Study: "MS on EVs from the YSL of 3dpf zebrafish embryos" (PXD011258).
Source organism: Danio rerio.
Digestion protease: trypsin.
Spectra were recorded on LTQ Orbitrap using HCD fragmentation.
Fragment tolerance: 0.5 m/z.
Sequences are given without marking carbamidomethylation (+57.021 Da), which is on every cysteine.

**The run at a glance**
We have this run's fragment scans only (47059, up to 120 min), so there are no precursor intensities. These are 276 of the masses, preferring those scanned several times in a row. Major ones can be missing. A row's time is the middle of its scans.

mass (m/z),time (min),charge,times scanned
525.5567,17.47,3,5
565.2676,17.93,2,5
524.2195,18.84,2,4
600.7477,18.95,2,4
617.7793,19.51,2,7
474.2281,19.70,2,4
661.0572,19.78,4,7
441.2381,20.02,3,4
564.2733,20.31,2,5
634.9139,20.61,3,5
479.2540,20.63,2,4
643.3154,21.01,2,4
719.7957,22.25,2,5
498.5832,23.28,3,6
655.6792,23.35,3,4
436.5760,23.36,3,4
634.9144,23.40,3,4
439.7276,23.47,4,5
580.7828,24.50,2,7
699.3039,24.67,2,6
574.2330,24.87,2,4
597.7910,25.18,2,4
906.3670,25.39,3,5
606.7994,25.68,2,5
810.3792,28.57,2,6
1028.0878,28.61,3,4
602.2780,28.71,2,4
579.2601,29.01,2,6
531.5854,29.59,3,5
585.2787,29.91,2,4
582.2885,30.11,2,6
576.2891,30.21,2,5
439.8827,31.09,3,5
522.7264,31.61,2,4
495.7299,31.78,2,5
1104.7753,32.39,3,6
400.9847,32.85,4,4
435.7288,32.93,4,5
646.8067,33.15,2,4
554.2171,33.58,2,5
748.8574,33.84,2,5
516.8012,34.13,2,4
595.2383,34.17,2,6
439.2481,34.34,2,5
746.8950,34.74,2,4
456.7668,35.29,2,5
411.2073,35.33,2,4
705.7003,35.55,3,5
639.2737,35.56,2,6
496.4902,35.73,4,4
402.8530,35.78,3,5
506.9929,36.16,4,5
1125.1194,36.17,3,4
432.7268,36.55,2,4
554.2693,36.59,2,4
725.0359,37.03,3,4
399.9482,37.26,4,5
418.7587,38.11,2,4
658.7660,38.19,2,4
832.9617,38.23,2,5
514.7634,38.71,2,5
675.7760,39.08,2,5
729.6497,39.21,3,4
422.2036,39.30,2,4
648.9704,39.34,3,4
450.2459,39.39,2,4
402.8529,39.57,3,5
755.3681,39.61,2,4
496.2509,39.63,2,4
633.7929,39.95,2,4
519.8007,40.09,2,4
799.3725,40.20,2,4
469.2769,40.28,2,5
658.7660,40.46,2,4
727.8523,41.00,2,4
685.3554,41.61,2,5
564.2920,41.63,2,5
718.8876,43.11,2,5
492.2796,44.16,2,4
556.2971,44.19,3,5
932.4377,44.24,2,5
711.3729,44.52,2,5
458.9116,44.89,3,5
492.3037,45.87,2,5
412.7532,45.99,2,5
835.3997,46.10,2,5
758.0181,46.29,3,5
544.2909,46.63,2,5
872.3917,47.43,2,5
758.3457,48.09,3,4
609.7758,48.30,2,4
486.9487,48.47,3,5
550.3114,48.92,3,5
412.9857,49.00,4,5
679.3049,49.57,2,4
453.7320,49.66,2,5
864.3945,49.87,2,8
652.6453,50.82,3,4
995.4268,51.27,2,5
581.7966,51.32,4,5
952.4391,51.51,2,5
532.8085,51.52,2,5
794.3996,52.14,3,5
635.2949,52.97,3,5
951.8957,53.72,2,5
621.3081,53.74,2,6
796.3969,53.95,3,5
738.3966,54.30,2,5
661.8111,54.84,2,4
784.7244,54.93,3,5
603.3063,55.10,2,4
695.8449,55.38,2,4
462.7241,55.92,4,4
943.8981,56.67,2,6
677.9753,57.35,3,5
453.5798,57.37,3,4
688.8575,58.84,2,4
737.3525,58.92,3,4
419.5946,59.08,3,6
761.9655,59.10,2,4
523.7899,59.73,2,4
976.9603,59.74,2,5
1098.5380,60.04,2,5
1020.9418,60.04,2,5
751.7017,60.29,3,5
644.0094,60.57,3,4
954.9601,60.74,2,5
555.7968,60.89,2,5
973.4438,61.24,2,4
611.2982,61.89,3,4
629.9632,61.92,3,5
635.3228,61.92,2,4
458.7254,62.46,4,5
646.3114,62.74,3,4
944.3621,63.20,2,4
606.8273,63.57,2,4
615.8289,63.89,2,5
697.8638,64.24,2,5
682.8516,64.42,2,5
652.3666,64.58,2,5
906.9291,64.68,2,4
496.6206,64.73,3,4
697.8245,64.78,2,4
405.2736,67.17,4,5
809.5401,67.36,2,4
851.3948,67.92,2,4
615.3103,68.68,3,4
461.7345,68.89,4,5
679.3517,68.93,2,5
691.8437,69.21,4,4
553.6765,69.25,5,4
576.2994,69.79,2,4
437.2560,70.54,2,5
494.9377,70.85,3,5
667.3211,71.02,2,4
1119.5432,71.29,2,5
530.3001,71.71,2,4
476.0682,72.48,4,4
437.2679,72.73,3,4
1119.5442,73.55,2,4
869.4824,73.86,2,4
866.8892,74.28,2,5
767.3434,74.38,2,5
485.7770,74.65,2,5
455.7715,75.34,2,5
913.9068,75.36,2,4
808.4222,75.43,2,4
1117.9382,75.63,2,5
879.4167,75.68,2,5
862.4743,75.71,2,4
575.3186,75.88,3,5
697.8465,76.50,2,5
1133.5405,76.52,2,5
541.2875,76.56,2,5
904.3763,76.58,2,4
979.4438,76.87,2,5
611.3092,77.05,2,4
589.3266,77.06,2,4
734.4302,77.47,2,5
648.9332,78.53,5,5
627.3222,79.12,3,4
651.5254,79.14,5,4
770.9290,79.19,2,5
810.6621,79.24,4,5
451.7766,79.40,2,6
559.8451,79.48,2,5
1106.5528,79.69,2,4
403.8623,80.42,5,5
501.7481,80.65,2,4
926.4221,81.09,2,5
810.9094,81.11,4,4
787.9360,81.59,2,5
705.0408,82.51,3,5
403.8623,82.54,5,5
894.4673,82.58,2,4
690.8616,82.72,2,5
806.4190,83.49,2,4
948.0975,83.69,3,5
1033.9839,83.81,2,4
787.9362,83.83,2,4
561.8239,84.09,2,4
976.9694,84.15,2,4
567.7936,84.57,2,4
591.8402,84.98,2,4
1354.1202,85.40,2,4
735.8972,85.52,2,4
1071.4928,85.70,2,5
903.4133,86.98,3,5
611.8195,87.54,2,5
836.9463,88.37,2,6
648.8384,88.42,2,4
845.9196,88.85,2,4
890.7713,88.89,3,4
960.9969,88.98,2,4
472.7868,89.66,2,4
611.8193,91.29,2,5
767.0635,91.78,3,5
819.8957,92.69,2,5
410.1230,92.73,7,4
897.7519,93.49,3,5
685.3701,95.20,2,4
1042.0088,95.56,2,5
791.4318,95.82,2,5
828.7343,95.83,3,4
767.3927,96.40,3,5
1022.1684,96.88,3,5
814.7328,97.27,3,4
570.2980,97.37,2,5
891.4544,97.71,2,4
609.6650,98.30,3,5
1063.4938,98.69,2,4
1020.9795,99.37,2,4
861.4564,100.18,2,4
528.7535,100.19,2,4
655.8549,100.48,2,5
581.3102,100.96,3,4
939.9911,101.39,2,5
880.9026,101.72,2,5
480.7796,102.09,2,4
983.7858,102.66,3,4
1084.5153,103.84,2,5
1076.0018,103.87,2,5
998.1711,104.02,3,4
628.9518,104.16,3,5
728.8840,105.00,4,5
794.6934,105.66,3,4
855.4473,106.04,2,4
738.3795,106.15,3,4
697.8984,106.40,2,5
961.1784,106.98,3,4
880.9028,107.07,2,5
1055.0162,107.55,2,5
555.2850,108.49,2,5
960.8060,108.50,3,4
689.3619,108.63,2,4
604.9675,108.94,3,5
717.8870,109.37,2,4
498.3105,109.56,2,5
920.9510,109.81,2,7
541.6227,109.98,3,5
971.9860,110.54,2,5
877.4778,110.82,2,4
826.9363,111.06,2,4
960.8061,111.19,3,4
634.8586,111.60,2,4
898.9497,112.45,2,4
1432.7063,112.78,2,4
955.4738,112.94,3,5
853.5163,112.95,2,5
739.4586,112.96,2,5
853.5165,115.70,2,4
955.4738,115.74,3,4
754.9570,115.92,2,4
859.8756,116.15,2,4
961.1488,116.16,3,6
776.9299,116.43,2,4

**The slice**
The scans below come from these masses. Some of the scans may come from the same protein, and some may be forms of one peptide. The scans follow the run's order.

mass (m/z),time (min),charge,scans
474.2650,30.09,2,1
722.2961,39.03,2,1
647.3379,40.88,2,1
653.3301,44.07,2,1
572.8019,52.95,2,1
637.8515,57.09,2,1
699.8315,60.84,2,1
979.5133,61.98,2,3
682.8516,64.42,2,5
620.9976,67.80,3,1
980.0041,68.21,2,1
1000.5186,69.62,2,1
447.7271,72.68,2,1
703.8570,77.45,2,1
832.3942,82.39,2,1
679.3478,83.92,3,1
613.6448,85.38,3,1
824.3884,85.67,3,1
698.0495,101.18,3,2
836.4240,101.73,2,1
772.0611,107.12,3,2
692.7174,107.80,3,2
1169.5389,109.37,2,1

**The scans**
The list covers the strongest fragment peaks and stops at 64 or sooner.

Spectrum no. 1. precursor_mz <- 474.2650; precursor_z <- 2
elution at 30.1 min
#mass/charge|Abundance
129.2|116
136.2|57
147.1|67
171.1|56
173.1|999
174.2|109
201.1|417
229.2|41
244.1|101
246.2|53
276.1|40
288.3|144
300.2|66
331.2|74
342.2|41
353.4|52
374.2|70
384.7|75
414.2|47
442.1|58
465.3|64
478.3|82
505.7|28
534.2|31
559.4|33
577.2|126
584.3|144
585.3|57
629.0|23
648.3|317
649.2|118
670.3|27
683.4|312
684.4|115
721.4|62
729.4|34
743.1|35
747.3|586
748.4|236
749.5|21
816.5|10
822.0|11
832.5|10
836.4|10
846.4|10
Ion assignments:
y1-H2O: 129.2
y1: 147.1
a2: 173.1
b2: 201.1
y2: 244.1
b3: 300.2
y3: 331.2
y7++: 374.2
precursor-H2O++: 465.3
y4: 478.3
y5-H2O: 559.4
y5: 577.2
y6: 648.3
y6 M+1: 649.2
y7-H2O: 729.4
y7: 747.3
y7 M+1: 748.4
y8: 846.4
Top candidate: TVVAVM(+15.99)SPK (confidence 99%)
Protein: ER membrane protein complex subunit 1 (emc1, A0A8M9PDY1)

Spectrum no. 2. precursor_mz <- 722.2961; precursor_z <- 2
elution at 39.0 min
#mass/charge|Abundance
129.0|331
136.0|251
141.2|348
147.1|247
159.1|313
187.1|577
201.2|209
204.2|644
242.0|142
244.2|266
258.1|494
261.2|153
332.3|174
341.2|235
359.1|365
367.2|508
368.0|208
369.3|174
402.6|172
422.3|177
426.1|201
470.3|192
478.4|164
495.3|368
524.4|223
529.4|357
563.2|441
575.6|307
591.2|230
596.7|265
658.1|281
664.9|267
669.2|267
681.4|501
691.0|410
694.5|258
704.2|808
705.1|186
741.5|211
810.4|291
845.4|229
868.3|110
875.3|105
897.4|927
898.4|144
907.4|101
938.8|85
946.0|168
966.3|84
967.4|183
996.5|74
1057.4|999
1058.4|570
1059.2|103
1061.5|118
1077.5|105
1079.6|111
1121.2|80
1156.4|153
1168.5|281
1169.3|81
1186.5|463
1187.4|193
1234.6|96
Ion assignments:
y1-H2O: 129.0
imm. Y: 136.0
y1: 147.1
b2: 187.1
y2: 204.2
b3: 258.1
a4: 359.1
y3: 367.2
b4-H2O: 369.3
y4: 495.3
y8++: 529.4
y5: 681.4
y6: 810.4
y7: 897.4
y7 M+1: 898.4
y8: 1057.4
y8 M+1: 1058.4
b9: 1077.5
y9-H2O: 1168.5
y9-H2O M+1: 1169.3
y9: 1186.5
y9 M+1: 1187.4
Top candidate: ADAECSEWQYGK (confidence 99%)
Protein: Midkine (mdkb, Q9DDG2)

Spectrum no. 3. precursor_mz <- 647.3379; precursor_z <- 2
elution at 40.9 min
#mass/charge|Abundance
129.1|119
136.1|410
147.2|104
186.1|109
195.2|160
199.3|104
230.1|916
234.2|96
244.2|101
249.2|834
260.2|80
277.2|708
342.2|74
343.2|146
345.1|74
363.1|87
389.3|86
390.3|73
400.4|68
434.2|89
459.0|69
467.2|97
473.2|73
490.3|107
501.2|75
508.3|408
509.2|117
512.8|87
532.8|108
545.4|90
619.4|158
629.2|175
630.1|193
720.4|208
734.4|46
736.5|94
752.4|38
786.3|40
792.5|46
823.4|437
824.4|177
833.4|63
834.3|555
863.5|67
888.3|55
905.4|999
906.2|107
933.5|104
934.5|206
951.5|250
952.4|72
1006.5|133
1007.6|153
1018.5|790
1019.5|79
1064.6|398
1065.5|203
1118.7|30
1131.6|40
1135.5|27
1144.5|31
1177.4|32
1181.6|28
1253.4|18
Ion assignments:
y1-H2O: 129.1
imm. Y: 136.1
y1: 147.2
b2: 230.1
b3: 343.2
y4-H2O: 490.3
y4: 508.3
y4 M+1: 509.2
y9++: 532.8
y6: 736.5
b7: 786.3
y7: 823.4
y7 M+1: 824.4
y8-H2O: 933.5
y8-NH3: 934.5
y8: 951.5
y8 M+1: 952.4
y9: 1064.6
y9 M+1: 1065.5
Top candidate: TQIQSVEPYTK (confidence 95%)
Protein: Signal transducer and activator of transcription (stat3, A0A8M2BB24)

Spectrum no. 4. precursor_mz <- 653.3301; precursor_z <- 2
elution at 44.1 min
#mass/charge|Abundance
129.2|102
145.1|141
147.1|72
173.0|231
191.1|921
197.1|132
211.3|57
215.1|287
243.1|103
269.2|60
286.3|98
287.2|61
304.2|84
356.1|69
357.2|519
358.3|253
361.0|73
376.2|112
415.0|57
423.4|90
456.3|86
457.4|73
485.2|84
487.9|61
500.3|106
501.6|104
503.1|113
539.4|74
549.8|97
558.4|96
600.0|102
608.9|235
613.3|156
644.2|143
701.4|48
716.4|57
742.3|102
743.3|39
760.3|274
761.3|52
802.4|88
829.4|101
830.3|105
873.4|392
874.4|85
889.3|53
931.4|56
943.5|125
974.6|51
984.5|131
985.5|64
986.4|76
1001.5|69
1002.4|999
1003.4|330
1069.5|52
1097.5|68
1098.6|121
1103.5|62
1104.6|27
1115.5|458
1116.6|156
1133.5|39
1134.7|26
Ion assignments:
a2: 145.1
b2: 173.0
y2: 191.1
b3-H2O: 269.2
y3: 304.2
b4-H2O: 356.1
b4-NH3: 357.2
b5-H2O: 485.2
b5: 503.1
b10++ or y10-H2O++: 558.4
b11++ or y11-H2O++: 608.9
b6-H2O: 613.3
precursor-H2O++: 644.2
b7-H2O: 742.3
b7: 760.3
b7 M+1: 761.3
b8: 873.4
b8 M+1: 874.4
b9-H2O: 984.5
y9-H2O: 1001.5
b9: 1002.4
b9 M+1: 1003.4
b10-H2O: 1097.5
b10-NH3: 1098.6
b10: 1115.5
b10 M+1: 1116.6
y10: 1133.5
y10 M+1: 1134.7
Top candidate: ATNSEKEIELTA (confidence 99%)
Protein: Vitellogenin 1 (vtg1, Q1LWN2)

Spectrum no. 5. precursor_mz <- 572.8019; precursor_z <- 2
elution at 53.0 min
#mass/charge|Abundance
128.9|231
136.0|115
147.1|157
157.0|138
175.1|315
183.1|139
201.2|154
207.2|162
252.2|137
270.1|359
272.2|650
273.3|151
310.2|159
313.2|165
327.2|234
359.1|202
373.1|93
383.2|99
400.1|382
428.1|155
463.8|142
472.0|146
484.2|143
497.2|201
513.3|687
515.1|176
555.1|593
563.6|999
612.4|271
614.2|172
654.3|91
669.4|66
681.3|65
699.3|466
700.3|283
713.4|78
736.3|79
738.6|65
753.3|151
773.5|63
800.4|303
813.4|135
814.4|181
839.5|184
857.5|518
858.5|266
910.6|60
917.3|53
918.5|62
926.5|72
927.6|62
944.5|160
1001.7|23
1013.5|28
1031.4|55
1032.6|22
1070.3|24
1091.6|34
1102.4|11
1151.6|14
Ion assignments:
y1-H2O: 157.0
y1: 175.1
b2-H2O: 183.1
b2: 201.2
b3-H2O: 270.1
y2: 272.2
b4-H2O: 327.2
y3-NH3: 383.2
y3: 400.1
b5-H2O: 428.1
y9-H2O++: 463.8
y4: 513.3
b6-H2O: 515.1
precursor-H2O++: 563.6
y5: 612.4
b7-H2O: 614.2
y6-H2O: 681.3
y6: 699.3
y7: 800.4
y8-H2O: 839.5
y8: 857.5
y8 M+1: 858.5
y9-H2O: 926.5
y9: 944.5
y10-H2O: 1013.5
y10: 1031.4
y10 M+1: 1032.6
Top candidate: (+42.01)-ASSGTSVLQPR (confidence 99%)
Protein: Host cell factor 1 (hcfc1b, A0A8M9PQY4)

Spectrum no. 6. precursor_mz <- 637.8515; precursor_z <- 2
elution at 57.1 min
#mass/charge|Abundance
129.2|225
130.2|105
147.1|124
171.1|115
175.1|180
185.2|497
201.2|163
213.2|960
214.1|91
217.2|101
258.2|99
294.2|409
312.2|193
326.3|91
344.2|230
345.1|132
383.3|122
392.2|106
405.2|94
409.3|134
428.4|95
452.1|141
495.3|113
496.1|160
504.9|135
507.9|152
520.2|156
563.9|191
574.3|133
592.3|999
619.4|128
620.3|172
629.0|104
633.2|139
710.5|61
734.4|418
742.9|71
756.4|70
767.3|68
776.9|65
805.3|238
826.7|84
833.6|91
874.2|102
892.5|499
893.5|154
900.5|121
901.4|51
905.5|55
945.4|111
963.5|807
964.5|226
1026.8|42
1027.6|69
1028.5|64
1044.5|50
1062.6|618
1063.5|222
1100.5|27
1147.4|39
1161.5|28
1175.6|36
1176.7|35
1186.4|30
Ion assignments:
y1: 175.1
a2: 185.2
b2: 213.2
b3-H2O: 294.2
b3: 312.2
b4: 383.3
y3: 405.2
y4: 520.2
precursor-H2O++: 629.0
y5: 633.2
y6: 734.4
y7: 805.3
y8: 892.5
y8 M+1: 893.5
y9: 963.5
y9 M+1: 964.5
y10-H2O: 1044.5
y10: 1062.6
y10 M+1: 1063.5
b11: 1100.5
y11: 1175.6
Top candidate: VLVASATLDTER (confidence 99%)
Protein: Pre-mRNA-splicing factor ATP-dependent RNA helicase DHX16 isoform X1 (dhx16, A0AC58HA99)

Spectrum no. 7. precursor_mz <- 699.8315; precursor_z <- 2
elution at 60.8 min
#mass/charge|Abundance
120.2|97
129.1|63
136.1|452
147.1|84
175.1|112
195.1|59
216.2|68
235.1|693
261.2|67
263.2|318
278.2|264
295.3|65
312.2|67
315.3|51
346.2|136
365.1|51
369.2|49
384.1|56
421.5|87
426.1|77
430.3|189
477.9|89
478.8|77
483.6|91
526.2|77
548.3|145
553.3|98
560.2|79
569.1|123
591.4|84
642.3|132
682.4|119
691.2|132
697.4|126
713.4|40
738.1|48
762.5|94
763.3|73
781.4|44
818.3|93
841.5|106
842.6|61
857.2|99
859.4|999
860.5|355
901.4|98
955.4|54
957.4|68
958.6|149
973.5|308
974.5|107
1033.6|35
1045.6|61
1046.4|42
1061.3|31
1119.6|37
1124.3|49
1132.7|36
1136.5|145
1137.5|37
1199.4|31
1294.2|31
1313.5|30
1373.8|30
Ion assignments:
imm. F: 120.2
y1-H2O: 129.1
imm. Y: 136.1
y1: 147.1
a2: 235.1
b2: 263.2
y3: 346.2
b3: 426.1
y8++: 430.3
y5: 548.3
y10++: 569.1
y11++: 642.3
y7: 762.5
y8-H2O: 841.5
y8-H2O M+1: 842.6
y8: 859.4
y8 M+1: 860.5
y9-H2O: 955.4
y9: 973.5
y9 M+1: 974.5
y10-NH3: 1119.6
y10: 1136.5
y10 M+1: 1137.5
Top candidate: DFYNPTLSDAQK (confidence 99%)
Protein: Claudin-like protein ZF-A89 (cldnd, Q9YH91)

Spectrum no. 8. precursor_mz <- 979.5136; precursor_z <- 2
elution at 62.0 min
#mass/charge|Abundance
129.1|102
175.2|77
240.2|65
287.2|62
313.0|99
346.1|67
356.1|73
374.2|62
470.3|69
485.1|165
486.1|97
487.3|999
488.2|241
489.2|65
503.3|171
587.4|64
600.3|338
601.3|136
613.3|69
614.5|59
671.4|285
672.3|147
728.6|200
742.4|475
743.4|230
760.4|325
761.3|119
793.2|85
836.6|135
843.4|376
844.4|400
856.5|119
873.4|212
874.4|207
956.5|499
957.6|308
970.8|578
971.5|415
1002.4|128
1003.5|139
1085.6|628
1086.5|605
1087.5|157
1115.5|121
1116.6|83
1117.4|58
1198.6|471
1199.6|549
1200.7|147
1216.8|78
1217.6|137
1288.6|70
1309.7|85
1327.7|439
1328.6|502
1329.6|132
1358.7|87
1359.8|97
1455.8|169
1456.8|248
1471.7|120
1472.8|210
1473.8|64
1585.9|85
Relative to scan 4, this peptide measures about 652.37 Da heavier. Recurring here: that scan's b5, b7, b8, b9 and b10. Moved by the same mass: scan 4's y2 to 843.4 (y8 here), y3 to 956.5 (y9 here).
Ion assignments:
y1: 175.2
b3: 287.2
a4: 346.1
b4-H2O: 356.1
b4: 374.2
b5-H2O: 485.1
y4: 487.3
y4 M+1: 488.2
b5: 503.3
y5: 600.3
y5 M+1: 601.3
b6-H2O: 613.3
y6: 671.4
y6 M+1: 672.3
y13++: 728.6
y7: 742.4
b7: 760.4
b7 M+1: 761.3
y14++: 793.2
y15++: 836.6
y8: 843.4
b8-NH3: 856.5
b8: 873.4
y9: 956.5
y9 M+1: 957.6
precursor-H2O++: 970.8
b9: 1002.4
y10: 1085.6
b10: 1115.5
b10 M+1: 1116.6
y11: 1198.6
y12-H2O: 1309.7
y12: 1327.7
b13: 1358.7
y13: 1455.8
b14: 1471.7
Top candidate: ATNSEKEIELTAALPSQR (confidence 99%)
Protein: Vitellogenin 1 (vtg1, Q1LWN2)

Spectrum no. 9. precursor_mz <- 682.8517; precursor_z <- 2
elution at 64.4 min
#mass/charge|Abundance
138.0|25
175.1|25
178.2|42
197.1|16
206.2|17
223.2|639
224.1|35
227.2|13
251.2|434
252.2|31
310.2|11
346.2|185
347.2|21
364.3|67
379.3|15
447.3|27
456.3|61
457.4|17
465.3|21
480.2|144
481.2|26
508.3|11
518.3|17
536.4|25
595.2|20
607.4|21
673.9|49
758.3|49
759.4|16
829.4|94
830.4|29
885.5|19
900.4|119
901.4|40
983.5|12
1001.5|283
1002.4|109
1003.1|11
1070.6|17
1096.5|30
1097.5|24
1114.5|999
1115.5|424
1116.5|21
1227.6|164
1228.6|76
Ion assignments:
y1: 175.1
a2: 223.2
b2: 251.2
b3-H2O: 346.2
b3: 364.3
y3: 379.3
b4-H2O: 447.3
b4: 465.3
y4: 480.2
y4 M+1: 481.2
b5-H2O: 518.3
b5: 536.4
b6: 607.4
precursor-H2O++: 673.9
y6: 758.3
y6 M+1: 759.4
y7: 829.4
y7 M+1: 830.4
b8: 885.5
y8: 900.4
y8 M+1: 901.4
y9-H2O: 983.5
y9: 1001.5
y9 M+1: 1002.4
y10-H2O: 1096.5
y10: 1114.5
y10 M+1: 1115.5
y11: 1227.6
y11 M+1: 1228.6
Top candidate: HILTAAYDTGFR (confidence 99%)
Protein: Vitellogenin 1 (vtg1, Q1LWN2)

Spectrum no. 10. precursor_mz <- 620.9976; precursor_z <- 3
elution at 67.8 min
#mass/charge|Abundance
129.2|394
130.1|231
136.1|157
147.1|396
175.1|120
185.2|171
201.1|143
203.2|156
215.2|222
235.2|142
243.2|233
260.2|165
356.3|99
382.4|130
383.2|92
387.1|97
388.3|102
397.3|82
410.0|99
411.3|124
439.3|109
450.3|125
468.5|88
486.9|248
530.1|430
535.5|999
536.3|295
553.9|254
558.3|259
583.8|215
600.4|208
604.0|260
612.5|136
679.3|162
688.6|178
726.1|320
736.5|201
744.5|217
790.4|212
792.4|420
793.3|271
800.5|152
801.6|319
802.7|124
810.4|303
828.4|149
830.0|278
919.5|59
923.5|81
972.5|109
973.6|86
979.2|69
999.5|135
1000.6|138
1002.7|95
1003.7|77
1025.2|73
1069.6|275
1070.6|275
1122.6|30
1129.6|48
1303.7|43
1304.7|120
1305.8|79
Ion assignments:
y1-H2O: 129.2
y1: 147.1
a2: 175.1
b2-H2O: 185.2
b2: 203.2
y2-NH3: 243.2
y2: 260.2
y3-NH3: 356.3
b4: 411.3
y8++: 486.9
y13+++: 530.1
y9++: 535.5
y14+++: 553.9
b5: 558.3
y10++: 604.0
b12-H2O++: 679.3
b12++: 688.6
y12++: 726.1
b7: 792.4
b7 M+1: 793.3
b14++: 801.6
y14++: 830.0
y8: 972.5
y8 M+1: 973.6
y9: 1069.6
y11: 1303.7
Top candidate: TTAHFPHPPQCTLLIK (confidence 99%)
Protein: ER membrane protein complex subunit 1 (emc1, A0A8M9PDY1)

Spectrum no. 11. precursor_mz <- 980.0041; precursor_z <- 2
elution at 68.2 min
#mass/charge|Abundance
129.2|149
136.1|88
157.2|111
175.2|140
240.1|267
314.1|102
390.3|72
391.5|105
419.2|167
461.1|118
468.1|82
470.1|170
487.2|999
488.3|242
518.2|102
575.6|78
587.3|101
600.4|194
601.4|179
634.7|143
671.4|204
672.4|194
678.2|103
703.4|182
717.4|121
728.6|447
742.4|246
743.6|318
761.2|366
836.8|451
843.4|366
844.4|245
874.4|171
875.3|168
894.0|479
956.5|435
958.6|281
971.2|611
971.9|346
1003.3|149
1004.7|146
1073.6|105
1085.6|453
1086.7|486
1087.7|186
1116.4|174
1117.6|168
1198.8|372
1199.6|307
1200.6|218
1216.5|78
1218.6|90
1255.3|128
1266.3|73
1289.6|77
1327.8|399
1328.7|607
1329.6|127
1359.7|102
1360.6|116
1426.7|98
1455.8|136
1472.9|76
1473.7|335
Relative to scan 8, the neutral mass is about 0.98 Da heavier. The peaks in common include that scan's y8, y9, y10, y11, y12, y13, y13++ and y15++.
Ion assignments:
y1-H2O: 157.2
y1: 175.2
y3: 390.3
y4: 487.2
y4 M+1: 488.3
y5: 600.4
y6: 671.4
y13++: 728.6
y7: 742.4
b7: 761.2
y15++: 836.8
y8: 843.4
y8 M+1: 844.4
b8: 874.4
y16++: 894.0
y9: 956.5
precursor-H2O++: 971.2
precursor-NH3++: 971.9
b9: 1003.3
y10: 1085.6
b10: 1116.4
y11: 1198.8
y11 M+1: 1199.6
y12: 1327.8
b13: 1359.7
y13: 1455.8
b14: 1472.9
Top candidate: ATN(+0.98)SEKEIELTAALPSQR (confidence 95%)
Protein: Vitellogenin 1 (vtg1, Q1LWN2)

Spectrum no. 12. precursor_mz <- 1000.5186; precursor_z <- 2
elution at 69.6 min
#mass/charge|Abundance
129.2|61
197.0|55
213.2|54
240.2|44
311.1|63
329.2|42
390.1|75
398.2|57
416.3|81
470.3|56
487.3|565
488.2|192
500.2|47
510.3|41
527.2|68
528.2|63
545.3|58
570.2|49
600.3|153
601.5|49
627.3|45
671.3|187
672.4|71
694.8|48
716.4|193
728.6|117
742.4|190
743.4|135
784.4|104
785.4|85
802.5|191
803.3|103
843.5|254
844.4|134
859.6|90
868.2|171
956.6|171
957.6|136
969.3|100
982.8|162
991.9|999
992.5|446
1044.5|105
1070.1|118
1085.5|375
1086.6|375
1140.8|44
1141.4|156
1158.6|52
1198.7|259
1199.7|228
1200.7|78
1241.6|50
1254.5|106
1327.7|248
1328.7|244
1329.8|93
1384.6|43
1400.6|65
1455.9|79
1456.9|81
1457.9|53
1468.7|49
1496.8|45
Relative to scan 8, the neutral mass is about 42.01 Da heavier. Recurring here: that scan's y7, y8, y9, y10, y11, y12, y13 and y13++. Shifted by that mass: scan 8's b3 to 329.2, b4 to 416.3, b5 to 545.3, b7 to 802.5, b9 to 1044.5.
Ion assignments:
b2-H2O: 197.0
b3-H2O: 311.1
b3: 329.2
y3: 390.1
b4-H2O: 398.2
b4: 416.3
y4: 487.3
y4 M+1: 488.2
b5-H2O: 527.2
b5: 545.3
y5: 600.3
y5 M+1: 601.5
y6: 671.3
y6 M+1: 672.4
y13++: 728.6
y7: 742.4
b7-H2O: 784.4
b7: 802.5
b7 M+1: 803.3
y8: 843.5
y8 M+1: 844.4
y9: 956.6
precursor-H2O++: 991.9
precursor-NH3++: 992.5
b9: 1044.5
y10: 1085.5
y11: 1198.7
y11 M+1: 1199.7
b11-NH3: 1241.6
y12: 1327.7
y12 M+1: 1328.7
b13: 1400.6
y13: 1455.9
y13 M+1: 1456.9
b14-NH3: 1496.8
Top candidate: (+42.01)-ATNSEKEIELTAALPSQR (confidence 80%)
Protein: Vitellogenin 1 (vtg1, Q1LWN2), if the peptide is right

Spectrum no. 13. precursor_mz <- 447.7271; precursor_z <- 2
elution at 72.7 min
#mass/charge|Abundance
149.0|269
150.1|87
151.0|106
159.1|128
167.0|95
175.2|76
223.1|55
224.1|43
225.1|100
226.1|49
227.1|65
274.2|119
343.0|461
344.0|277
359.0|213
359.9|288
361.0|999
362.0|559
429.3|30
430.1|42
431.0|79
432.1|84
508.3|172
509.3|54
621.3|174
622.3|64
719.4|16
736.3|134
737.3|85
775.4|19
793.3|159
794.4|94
Ion assignments:
y1: 175.2
b3: 274.2
y3: 508.3
y3 M+1: 509.3
y4: 621.3
y4 M+1: 622.3
y5-NH3: 719.4
y5: 736.3
y6-H2O: 775.4
y6: 793.3
y6 M+1: 794.4
Top candidate: TGDLFWR (confidence 99%)
Protein: ER membrane protein complex subunit 1 (emc1, A0A8M9PDY1)

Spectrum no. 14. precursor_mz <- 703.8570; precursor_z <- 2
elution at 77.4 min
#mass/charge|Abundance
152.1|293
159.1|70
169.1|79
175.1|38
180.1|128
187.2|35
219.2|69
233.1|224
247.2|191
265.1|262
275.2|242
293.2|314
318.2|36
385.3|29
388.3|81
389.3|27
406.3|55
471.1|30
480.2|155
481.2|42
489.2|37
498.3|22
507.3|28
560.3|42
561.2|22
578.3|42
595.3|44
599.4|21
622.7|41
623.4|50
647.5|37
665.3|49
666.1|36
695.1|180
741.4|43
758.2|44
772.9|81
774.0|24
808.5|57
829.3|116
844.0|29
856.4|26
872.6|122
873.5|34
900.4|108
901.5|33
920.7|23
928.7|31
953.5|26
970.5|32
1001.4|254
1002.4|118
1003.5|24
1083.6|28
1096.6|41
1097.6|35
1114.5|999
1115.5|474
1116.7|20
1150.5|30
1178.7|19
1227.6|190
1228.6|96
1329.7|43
Relative to scan 9, the neutral mass is about 42.01 Da heavier. Recurring here: scan 9's y1, y4, y7, y8, y9, y10 and y11. Shifted by that mass: that scan's b2 to 293.2, b3 to 406.3, b4 to 507.3, b5 to 578.3.
Ion assignments:
a1: 152.1
y1: 175.1
b1: 180.1
a2: 265.1
b2-H2O: 275.2
b2: 293.2
b3-H2O: 388.3
b3-H2O M+1: 389.3
b3: 406.3
y4: 480.2
y4 M+1: 481.2
b4-H2O: 489.2
b4: 507.3
b5-H2O: 560.3
b5: 578.3
y5: 595.3
precursor-H2O++: 695.1
y7: 829.3
y8: 900.4
y8 M+1: 901.5
y9: 1001.4
y9 M+1: 1002.4
y10-H2O: 1096.6
y10: 1114.5
y10 M+1: 1115.5
y11: 1227.6
y11 M+1: 1228.6
Top candidate: (+42.01)-HILTAAYDTGFR (confidence 85%)
Protein: Vitellogenin 1 (vtg1, Q1LWN2)

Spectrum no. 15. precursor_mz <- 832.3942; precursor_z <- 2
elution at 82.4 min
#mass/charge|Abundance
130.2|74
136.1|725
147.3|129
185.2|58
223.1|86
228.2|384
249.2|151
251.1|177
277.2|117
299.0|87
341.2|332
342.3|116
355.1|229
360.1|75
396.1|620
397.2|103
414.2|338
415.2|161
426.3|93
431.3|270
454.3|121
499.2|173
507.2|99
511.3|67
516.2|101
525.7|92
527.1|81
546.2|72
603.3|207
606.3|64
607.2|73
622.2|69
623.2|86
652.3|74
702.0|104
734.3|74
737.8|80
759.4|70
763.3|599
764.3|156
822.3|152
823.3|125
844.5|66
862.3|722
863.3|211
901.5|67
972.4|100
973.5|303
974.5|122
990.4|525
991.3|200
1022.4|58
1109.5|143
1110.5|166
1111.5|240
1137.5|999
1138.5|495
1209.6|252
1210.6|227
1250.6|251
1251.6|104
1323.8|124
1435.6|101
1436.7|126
Ion assignments:
y1-NH3: 130.2
a2: 223.1
y2-H2O: 228.2
b2: 251.1
y4: 360.1
b3-H2O: 396.1
b3-H2O M+1: 397.2
b3: 414.2
y5: 431.3
a4: 499.2
b4: 527.1
y6: 546.2
y7: 603.3
y8: 763.3
y8 M+1: 764.3
y9-H2O: 844.5
y9: 862.3
y9 M+1: 863.3
b7: 901.5
y10-H2O: 972.4
y10: 990.4
y10 M+1: 991.3
y11: 1137.5
y11 M+1: 1138.5
y12: 1250.6
y12 M+1: 1251.6
Top candidate: YSYIFQVCGDAGGVK (confidence 99%)
Protein: Cation-dependent mannose-6-phosphate receptor (m6pr, Q6P032)

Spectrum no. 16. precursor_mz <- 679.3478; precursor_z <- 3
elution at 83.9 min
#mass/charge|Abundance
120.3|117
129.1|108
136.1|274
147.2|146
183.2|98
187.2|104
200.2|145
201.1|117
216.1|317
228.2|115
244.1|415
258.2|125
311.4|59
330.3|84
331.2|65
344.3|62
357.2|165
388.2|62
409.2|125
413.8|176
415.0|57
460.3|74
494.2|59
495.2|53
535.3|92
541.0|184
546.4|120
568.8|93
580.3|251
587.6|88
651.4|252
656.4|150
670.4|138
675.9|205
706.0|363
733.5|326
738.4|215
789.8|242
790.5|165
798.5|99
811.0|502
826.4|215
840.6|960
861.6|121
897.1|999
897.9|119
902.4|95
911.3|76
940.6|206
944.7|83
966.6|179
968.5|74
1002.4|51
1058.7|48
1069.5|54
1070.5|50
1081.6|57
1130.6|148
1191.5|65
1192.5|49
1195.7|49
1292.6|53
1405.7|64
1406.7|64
Ion assignments:
imm. F: 120.3
y1-H2O: 129.1
y1: 147.2
a2: 216.1
b2: 244.1
y2-NH3: 258.2
b3: 357.2
y3: 388.2
b9++: 494.2
y9++: 568.8
y11++: 675.9
y12++: 733.5
y13++: 789.8
y14++: 840.6
y15++: 897.1
Top candidate: NEITIDTLSRDEFNLQK (confidence 99%)
Protein: ER membrane protein complex subunit 1 (emc1, A0A8M9PDY1)

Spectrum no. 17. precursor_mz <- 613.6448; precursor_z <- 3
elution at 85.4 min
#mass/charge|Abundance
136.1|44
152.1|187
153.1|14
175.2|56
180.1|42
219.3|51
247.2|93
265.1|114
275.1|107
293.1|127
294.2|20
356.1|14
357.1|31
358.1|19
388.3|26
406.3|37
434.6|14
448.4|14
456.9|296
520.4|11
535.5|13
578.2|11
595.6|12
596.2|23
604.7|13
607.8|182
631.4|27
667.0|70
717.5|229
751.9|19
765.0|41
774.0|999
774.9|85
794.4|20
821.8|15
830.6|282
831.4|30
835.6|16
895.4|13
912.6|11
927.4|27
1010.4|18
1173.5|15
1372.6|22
Relative to scan 14, this peptide measures about 432.21 Da heavier. Shared peaks include that scan's b1, b2, b3 and y1. Shifted by that mass: scan 14's y4 to 912.6 (y7 here).
Ion assignments:
imm. Y: 136.1
a1: 152.1
y1: 175.2
b1: 180.1
a2: 265.1
b2-H2O: 275.1
b2: 293.1
b3-H2O: 388.3
b3: 406.3
y7++: 456.9
y9++: 596.2
y11++: 667.0
y12++: 717.5
y13-H2O++: 765.0
y13++: 774.0
y14++: 830.6
y7: 912.6
b8: 927.4
Top candidate: (+42.01)-HILTAAYDTGFRFER (confidence 85%)
Protein: Vitellogenin 1 (vtg1, Q1LWN2)

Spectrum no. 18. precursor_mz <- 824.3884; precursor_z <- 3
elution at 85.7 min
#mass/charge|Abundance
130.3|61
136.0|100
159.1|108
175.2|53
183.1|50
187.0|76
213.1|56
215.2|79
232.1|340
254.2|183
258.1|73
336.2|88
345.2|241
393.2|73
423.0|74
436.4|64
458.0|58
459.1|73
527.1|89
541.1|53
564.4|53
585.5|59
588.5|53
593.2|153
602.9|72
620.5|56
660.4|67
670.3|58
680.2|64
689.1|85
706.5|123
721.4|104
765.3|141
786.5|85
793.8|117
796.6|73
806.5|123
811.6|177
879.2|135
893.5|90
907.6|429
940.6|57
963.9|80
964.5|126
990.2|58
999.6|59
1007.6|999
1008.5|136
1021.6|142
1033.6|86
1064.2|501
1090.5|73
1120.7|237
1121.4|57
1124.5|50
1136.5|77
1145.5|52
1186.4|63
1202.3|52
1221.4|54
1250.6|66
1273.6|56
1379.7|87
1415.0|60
Ion assignments:
imm. Y: 136.0
y1: 175.2
b2: 232.1
b3: 345.2
y3: 393.2
y5: 593.2
y7: 765.3
y15++: 879.2
y8: 893.5
y16++: 907.6
y17++: 963.9
y18++: 1007.6
y9: 1021.6
y19++: 1064.2
y20++: 1120.7
y10: 1136.5
y11: 1250.6
y12: 1379.7
Top candidate: ACLISLGYDVENDKQGDAEFAR (confidence 99%)
Protein: a variant or close relative of Alpha-actinin-4 isoform X2 (actn4, A0A8M9QL95)

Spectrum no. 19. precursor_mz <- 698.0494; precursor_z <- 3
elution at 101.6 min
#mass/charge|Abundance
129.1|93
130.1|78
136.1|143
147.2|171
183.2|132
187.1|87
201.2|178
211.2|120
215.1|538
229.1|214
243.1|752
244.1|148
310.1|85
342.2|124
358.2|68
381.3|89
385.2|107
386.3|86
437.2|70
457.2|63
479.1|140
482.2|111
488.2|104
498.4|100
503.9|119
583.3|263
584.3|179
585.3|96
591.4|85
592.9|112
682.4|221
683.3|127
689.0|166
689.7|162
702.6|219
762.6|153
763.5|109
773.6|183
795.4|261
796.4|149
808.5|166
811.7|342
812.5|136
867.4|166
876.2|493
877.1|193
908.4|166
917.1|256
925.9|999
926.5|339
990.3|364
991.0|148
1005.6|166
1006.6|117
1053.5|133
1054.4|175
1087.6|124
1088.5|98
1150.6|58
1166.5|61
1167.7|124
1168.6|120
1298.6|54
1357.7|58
Ion assignments:
y1-H2O: 129.1
imm. Y: 136.1
y1: 147.2
a2: 215.1
b2: 243.1
b3: 342.2
y3: 381.3
y4: 482.2
b7++: 488.2
y5: 583.3
b9++: 592.9
y6: 682.4
y6 M+1: 683.3
y12++: 702.6
y7: 795.4
y7 M+1: 796.4
y13++: 811.7
y14++: 876.2
y8: 908.4
y15++: 925.9
y16++: 990.3
y9: 1005.6
y9 M+1: 1006.6
b8: 1087.6
b8 M+1: 1088.5
b9-H2O: 1166.5
Top candidate: LEVEW(+31.99)ERLPIIVTTYAK (confidence 85%)
Protein: Vitellogenin 1 (vtg1, Q1LWN2)

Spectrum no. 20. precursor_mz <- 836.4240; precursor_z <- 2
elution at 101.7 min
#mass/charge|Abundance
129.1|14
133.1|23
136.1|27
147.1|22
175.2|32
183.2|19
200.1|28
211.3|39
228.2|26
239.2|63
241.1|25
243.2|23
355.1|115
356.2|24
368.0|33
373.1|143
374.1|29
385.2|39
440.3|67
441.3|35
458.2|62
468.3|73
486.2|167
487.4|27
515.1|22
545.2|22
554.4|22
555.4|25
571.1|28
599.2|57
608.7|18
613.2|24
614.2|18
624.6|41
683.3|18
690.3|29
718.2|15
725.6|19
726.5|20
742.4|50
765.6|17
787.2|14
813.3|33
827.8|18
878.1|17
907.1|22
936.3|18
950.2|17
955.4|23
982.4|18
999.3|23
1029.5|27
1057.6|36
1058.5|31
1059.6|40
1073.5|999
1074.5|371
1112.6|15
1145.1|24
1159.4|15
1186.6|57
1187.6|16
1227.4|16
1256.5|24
Ion assignments:
imm. Y: 136.1
y1: 175.2
b2-H2O: 241.1
b3-H2O: 355.1
b3: 373.1
b3 M+1: 374.1
y3: 385.2
a4: 458.2
b4-H2O: 468.3
b4: 486.2
b5: 599.2
y6: 742.4
y9: 1073.5
y9 M+1: 1074.5
y10: 1186.6
y10 M+1: 1187.6
Top candidate: EENLIPYAPEMPIR (confidence 99%)
Protein: ER membrane protein complex subunit 1 (emc1, A0A8M9PDY1)

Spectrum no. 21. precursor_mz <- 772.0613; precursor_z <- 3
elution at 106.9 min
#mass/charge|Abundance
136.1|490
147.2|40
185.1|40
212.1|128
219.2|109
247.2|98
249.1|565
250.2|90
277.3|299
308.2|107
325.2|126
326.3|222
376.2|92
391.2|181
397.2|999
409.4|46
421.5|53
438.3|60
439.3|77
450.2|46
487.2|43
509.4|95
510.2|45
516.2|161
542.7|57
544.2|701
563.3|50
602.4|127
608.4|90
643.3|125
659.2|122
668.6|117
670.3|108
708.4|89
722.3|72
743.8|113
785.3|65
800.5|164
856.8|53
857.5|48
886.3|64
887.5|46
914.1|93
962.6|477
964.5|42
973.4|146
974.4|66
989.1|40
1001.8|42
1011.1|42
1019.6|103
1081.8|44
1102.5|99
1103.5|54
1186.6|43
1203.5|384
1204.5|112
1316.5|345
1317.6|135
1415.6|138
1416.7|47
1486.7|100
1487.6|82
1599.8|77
Ion assignments:
imm. Y: 136.1
a2: 249.1
b2: 277.3
b3: 391.2
b8++: 450.2
y8++: 487.2
y10++ or b5: 602.4
y11++: 659.2
y5: 670.3
y12++: 708.4
y13++: 743.8
y6: 785.3
y14++: 800.5
y15++: 856.8
y7: 886.3
y16++: 914.1
y17++: 962.6
y8: 973.4
y8 M+1: 974.4
y18++: 1019.6
y9: 1102.5
y9 M+1: 1103.5
y10: 1203.5
y10 M+1: 1204.5
y11: 1316.5
y11 M+1: 1317.6
y12: 1415.6
y12 M+1: 1416.7
y13: 1486.7
y13 M+1: 1487.6
y14: 1599.8
Top candidate: YLNPNLLAVITESTDTHQER (confidence 99%)
Protein: ER membrane protein complex subunit 1 (emc1, A0A8M9PDY1)

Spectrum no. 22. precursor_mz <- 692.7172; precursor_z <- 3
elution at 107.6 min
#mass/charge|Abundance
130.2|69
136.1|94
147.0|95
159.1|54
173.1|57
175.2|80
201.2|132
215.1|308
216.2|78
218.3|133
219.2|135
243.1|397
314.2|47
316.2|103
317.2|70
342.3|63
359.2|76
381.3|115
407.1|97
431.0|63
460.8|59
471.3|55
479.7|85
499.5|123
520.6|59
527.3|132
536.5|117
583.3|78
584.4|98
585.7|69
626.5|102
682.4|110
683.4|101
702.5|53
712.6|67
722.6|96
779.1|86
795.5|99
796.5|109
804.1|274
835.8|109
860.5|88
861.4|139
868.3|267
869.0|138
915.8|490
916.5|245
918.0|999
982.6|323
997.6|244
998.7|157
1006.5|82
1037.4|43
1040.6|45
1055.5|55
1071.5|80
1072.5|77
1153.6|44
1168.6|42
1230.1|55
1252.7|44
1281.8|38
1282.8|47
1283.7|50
Against scan 19, this peptide measures about 16.00 Da lighter. Recurring here: scan 19's b2, b3, y1, y3, y5, y6, y7 and y12++. Moved by the same mass, divided by the ion's charge: scan 19's b8 to 1071.5, y14++ to 868.3, y15++ to 918.0.
Ion assignments:
y1-NH3: 130.2
imm. Y: 136.1
y1: 147.0
y2-NH3: 201.2
a2: 215.1
y2: 218.3
b2: 243.1
a3: 314.2
b3: 342.3
y3: 381.3
b4: 471.3
b7++: 479.7
b8-H2O++: 527.3
b8++: 536.5
y5: 583.3
y6: 682.4
y12++: 702.5
y7: 795.5
y14++: 868.3
y15++: 918.0
b8: 1071.5
b9: 1168.6
b10: 1281.8
Top candidate: LEVEW(+15.99)ERLPIIVTTYAK (confidence 75%)
Protein: Vitellogenin 1 (vtg1, Q1LWN2), if the peptide is right

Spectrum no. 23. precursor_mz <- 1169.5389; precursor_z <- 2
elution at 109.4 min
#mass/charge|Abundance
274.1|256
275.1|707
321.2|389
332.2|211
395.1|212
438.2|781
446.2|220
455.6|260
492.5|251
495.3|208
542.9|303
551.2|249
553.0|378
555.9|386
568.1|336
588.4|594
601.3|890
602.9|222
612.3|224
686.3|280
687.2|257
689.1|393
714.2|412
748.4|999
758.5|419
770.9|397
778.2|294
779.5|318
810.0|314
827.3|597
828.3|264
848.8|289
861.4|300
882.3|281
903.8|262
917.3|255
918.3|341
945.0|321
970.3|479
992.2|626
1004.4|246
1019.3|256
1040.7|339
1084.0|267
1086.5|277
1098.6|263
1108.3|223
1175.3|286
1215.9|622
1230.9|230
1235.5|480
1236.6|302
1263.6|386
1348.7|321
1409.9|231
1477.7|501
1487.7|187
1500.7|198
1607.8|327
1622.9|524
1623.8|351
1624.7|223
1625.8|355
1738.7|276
Ion assignments:
b2: 275.1
y3: 321.2
b3: 438.2
y6: 588.4
b4: 601.3
a5: 686.3
b5: 714.2
y7: 748.4
b6: 861.4
y9: 918.3
y10: 1019.3
b8-NH3: 1086.5
y12: 1235.5
y12 M+1: 1236.6
y13: 1348.7
y14: 1477.7
Top candidate: NCYYLFELDTTAVCPAVSSK (confidence 99%)
Protein: Cation-dependent mannose-6-phosphate receptor (m6pr, Q6P032)

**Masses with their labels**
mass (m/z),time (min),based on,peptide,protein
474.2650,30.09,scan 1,TVVAVM(+15.99)SPK,emc1
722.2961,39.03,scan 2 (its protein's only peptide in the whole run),ADAECSEWQYGK,mdkb (rests on one peptide)
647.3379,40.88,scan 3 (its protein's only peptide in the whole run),TQIQSVEPYTK,stat3 (rests on one peptide)
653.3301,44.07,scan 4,ATNSEKEIELTA,vtg1
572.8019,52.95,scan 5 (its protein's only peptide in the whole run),(+42.01)-ASSGTSVLQPR,hcfc1b (rests on one peptide)
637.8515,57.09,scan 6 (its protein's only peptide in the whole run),VLVASATLDTER,dhx16 (rests on one peptide)
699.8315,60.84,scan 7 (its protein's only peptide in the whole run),DFYNPTLSDAQK,cldnd (rests on one peptide)
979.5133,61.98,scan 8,ATNSEKEIELTAALPSQR,vtg1
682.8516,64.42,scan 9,HILTAAYDTGFR,vtg1
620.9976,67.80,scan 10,TTAHFPHPPQCTLLIK,emc1
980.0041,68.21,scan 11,ATN(+0.98)SEKEIELTAALPSQR,vtg1
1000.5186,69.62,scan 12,(+42.01)-ATNSEKEIELTAALPSQR (uncertain),"vtg1, if the peptide is right"
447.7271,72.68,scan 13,TGDLFWR,emc1
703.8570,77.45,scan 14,(+42.01)-HILTAAYDTGFR,vtg1
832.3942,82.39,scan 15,YSYIFQVCGDAGGVK,m6pr
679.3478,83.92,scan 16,NEITIDTLSRDEFNLQK,emc1
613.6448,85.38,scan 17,(+42.01)-HILTAAYDTGFRFER,vtg1
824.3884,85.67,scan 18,ACLISLGYDVENDKQGDAEFAR,a variant or close relative of actn4
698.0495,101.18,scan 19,LEVEW(+31.99)ERLPIIVTTYAK,vtg1
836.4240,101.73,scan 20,EENLIPYAPEMPIR,emc1
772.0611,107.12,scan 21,YLNPNLLAVITESTDTHQER,emc1
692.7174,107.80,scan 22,LEVEW(+15.99)ERLPIIVTTYAK (uncertain),"vtg1, if the peptide is right"
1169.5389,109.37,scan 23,NCYYLFELDTTAVCPAVSSK,m6pr

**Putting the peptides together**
- Scans 1, 10, 13, 16, 20 and 21: 6 peptides of ER membrane protein complex subunit 1 (emc1, A0A8M9PDY1). These scans cover residues 70-76, 333-341, 489-505, 548-563, 706-725 and 863-876 of its 964 residues.
- Scans 4, 8, 9, 11, 14, 17 and 19: 5 peptides of Vitellogenin 1 (vtg1, Q1LWN2). These scans cover residues 1258-1274 and 1279-1311 of its 1362 residues. Scans 12 and 22 may belong here too.
- Scans 15 and 23: 2 peptides of Cation-dependent mannose-6-phosphate receptor (m6pr, Q6P032). These scans cover residues 61-75 and 153-172 of its 265 residues.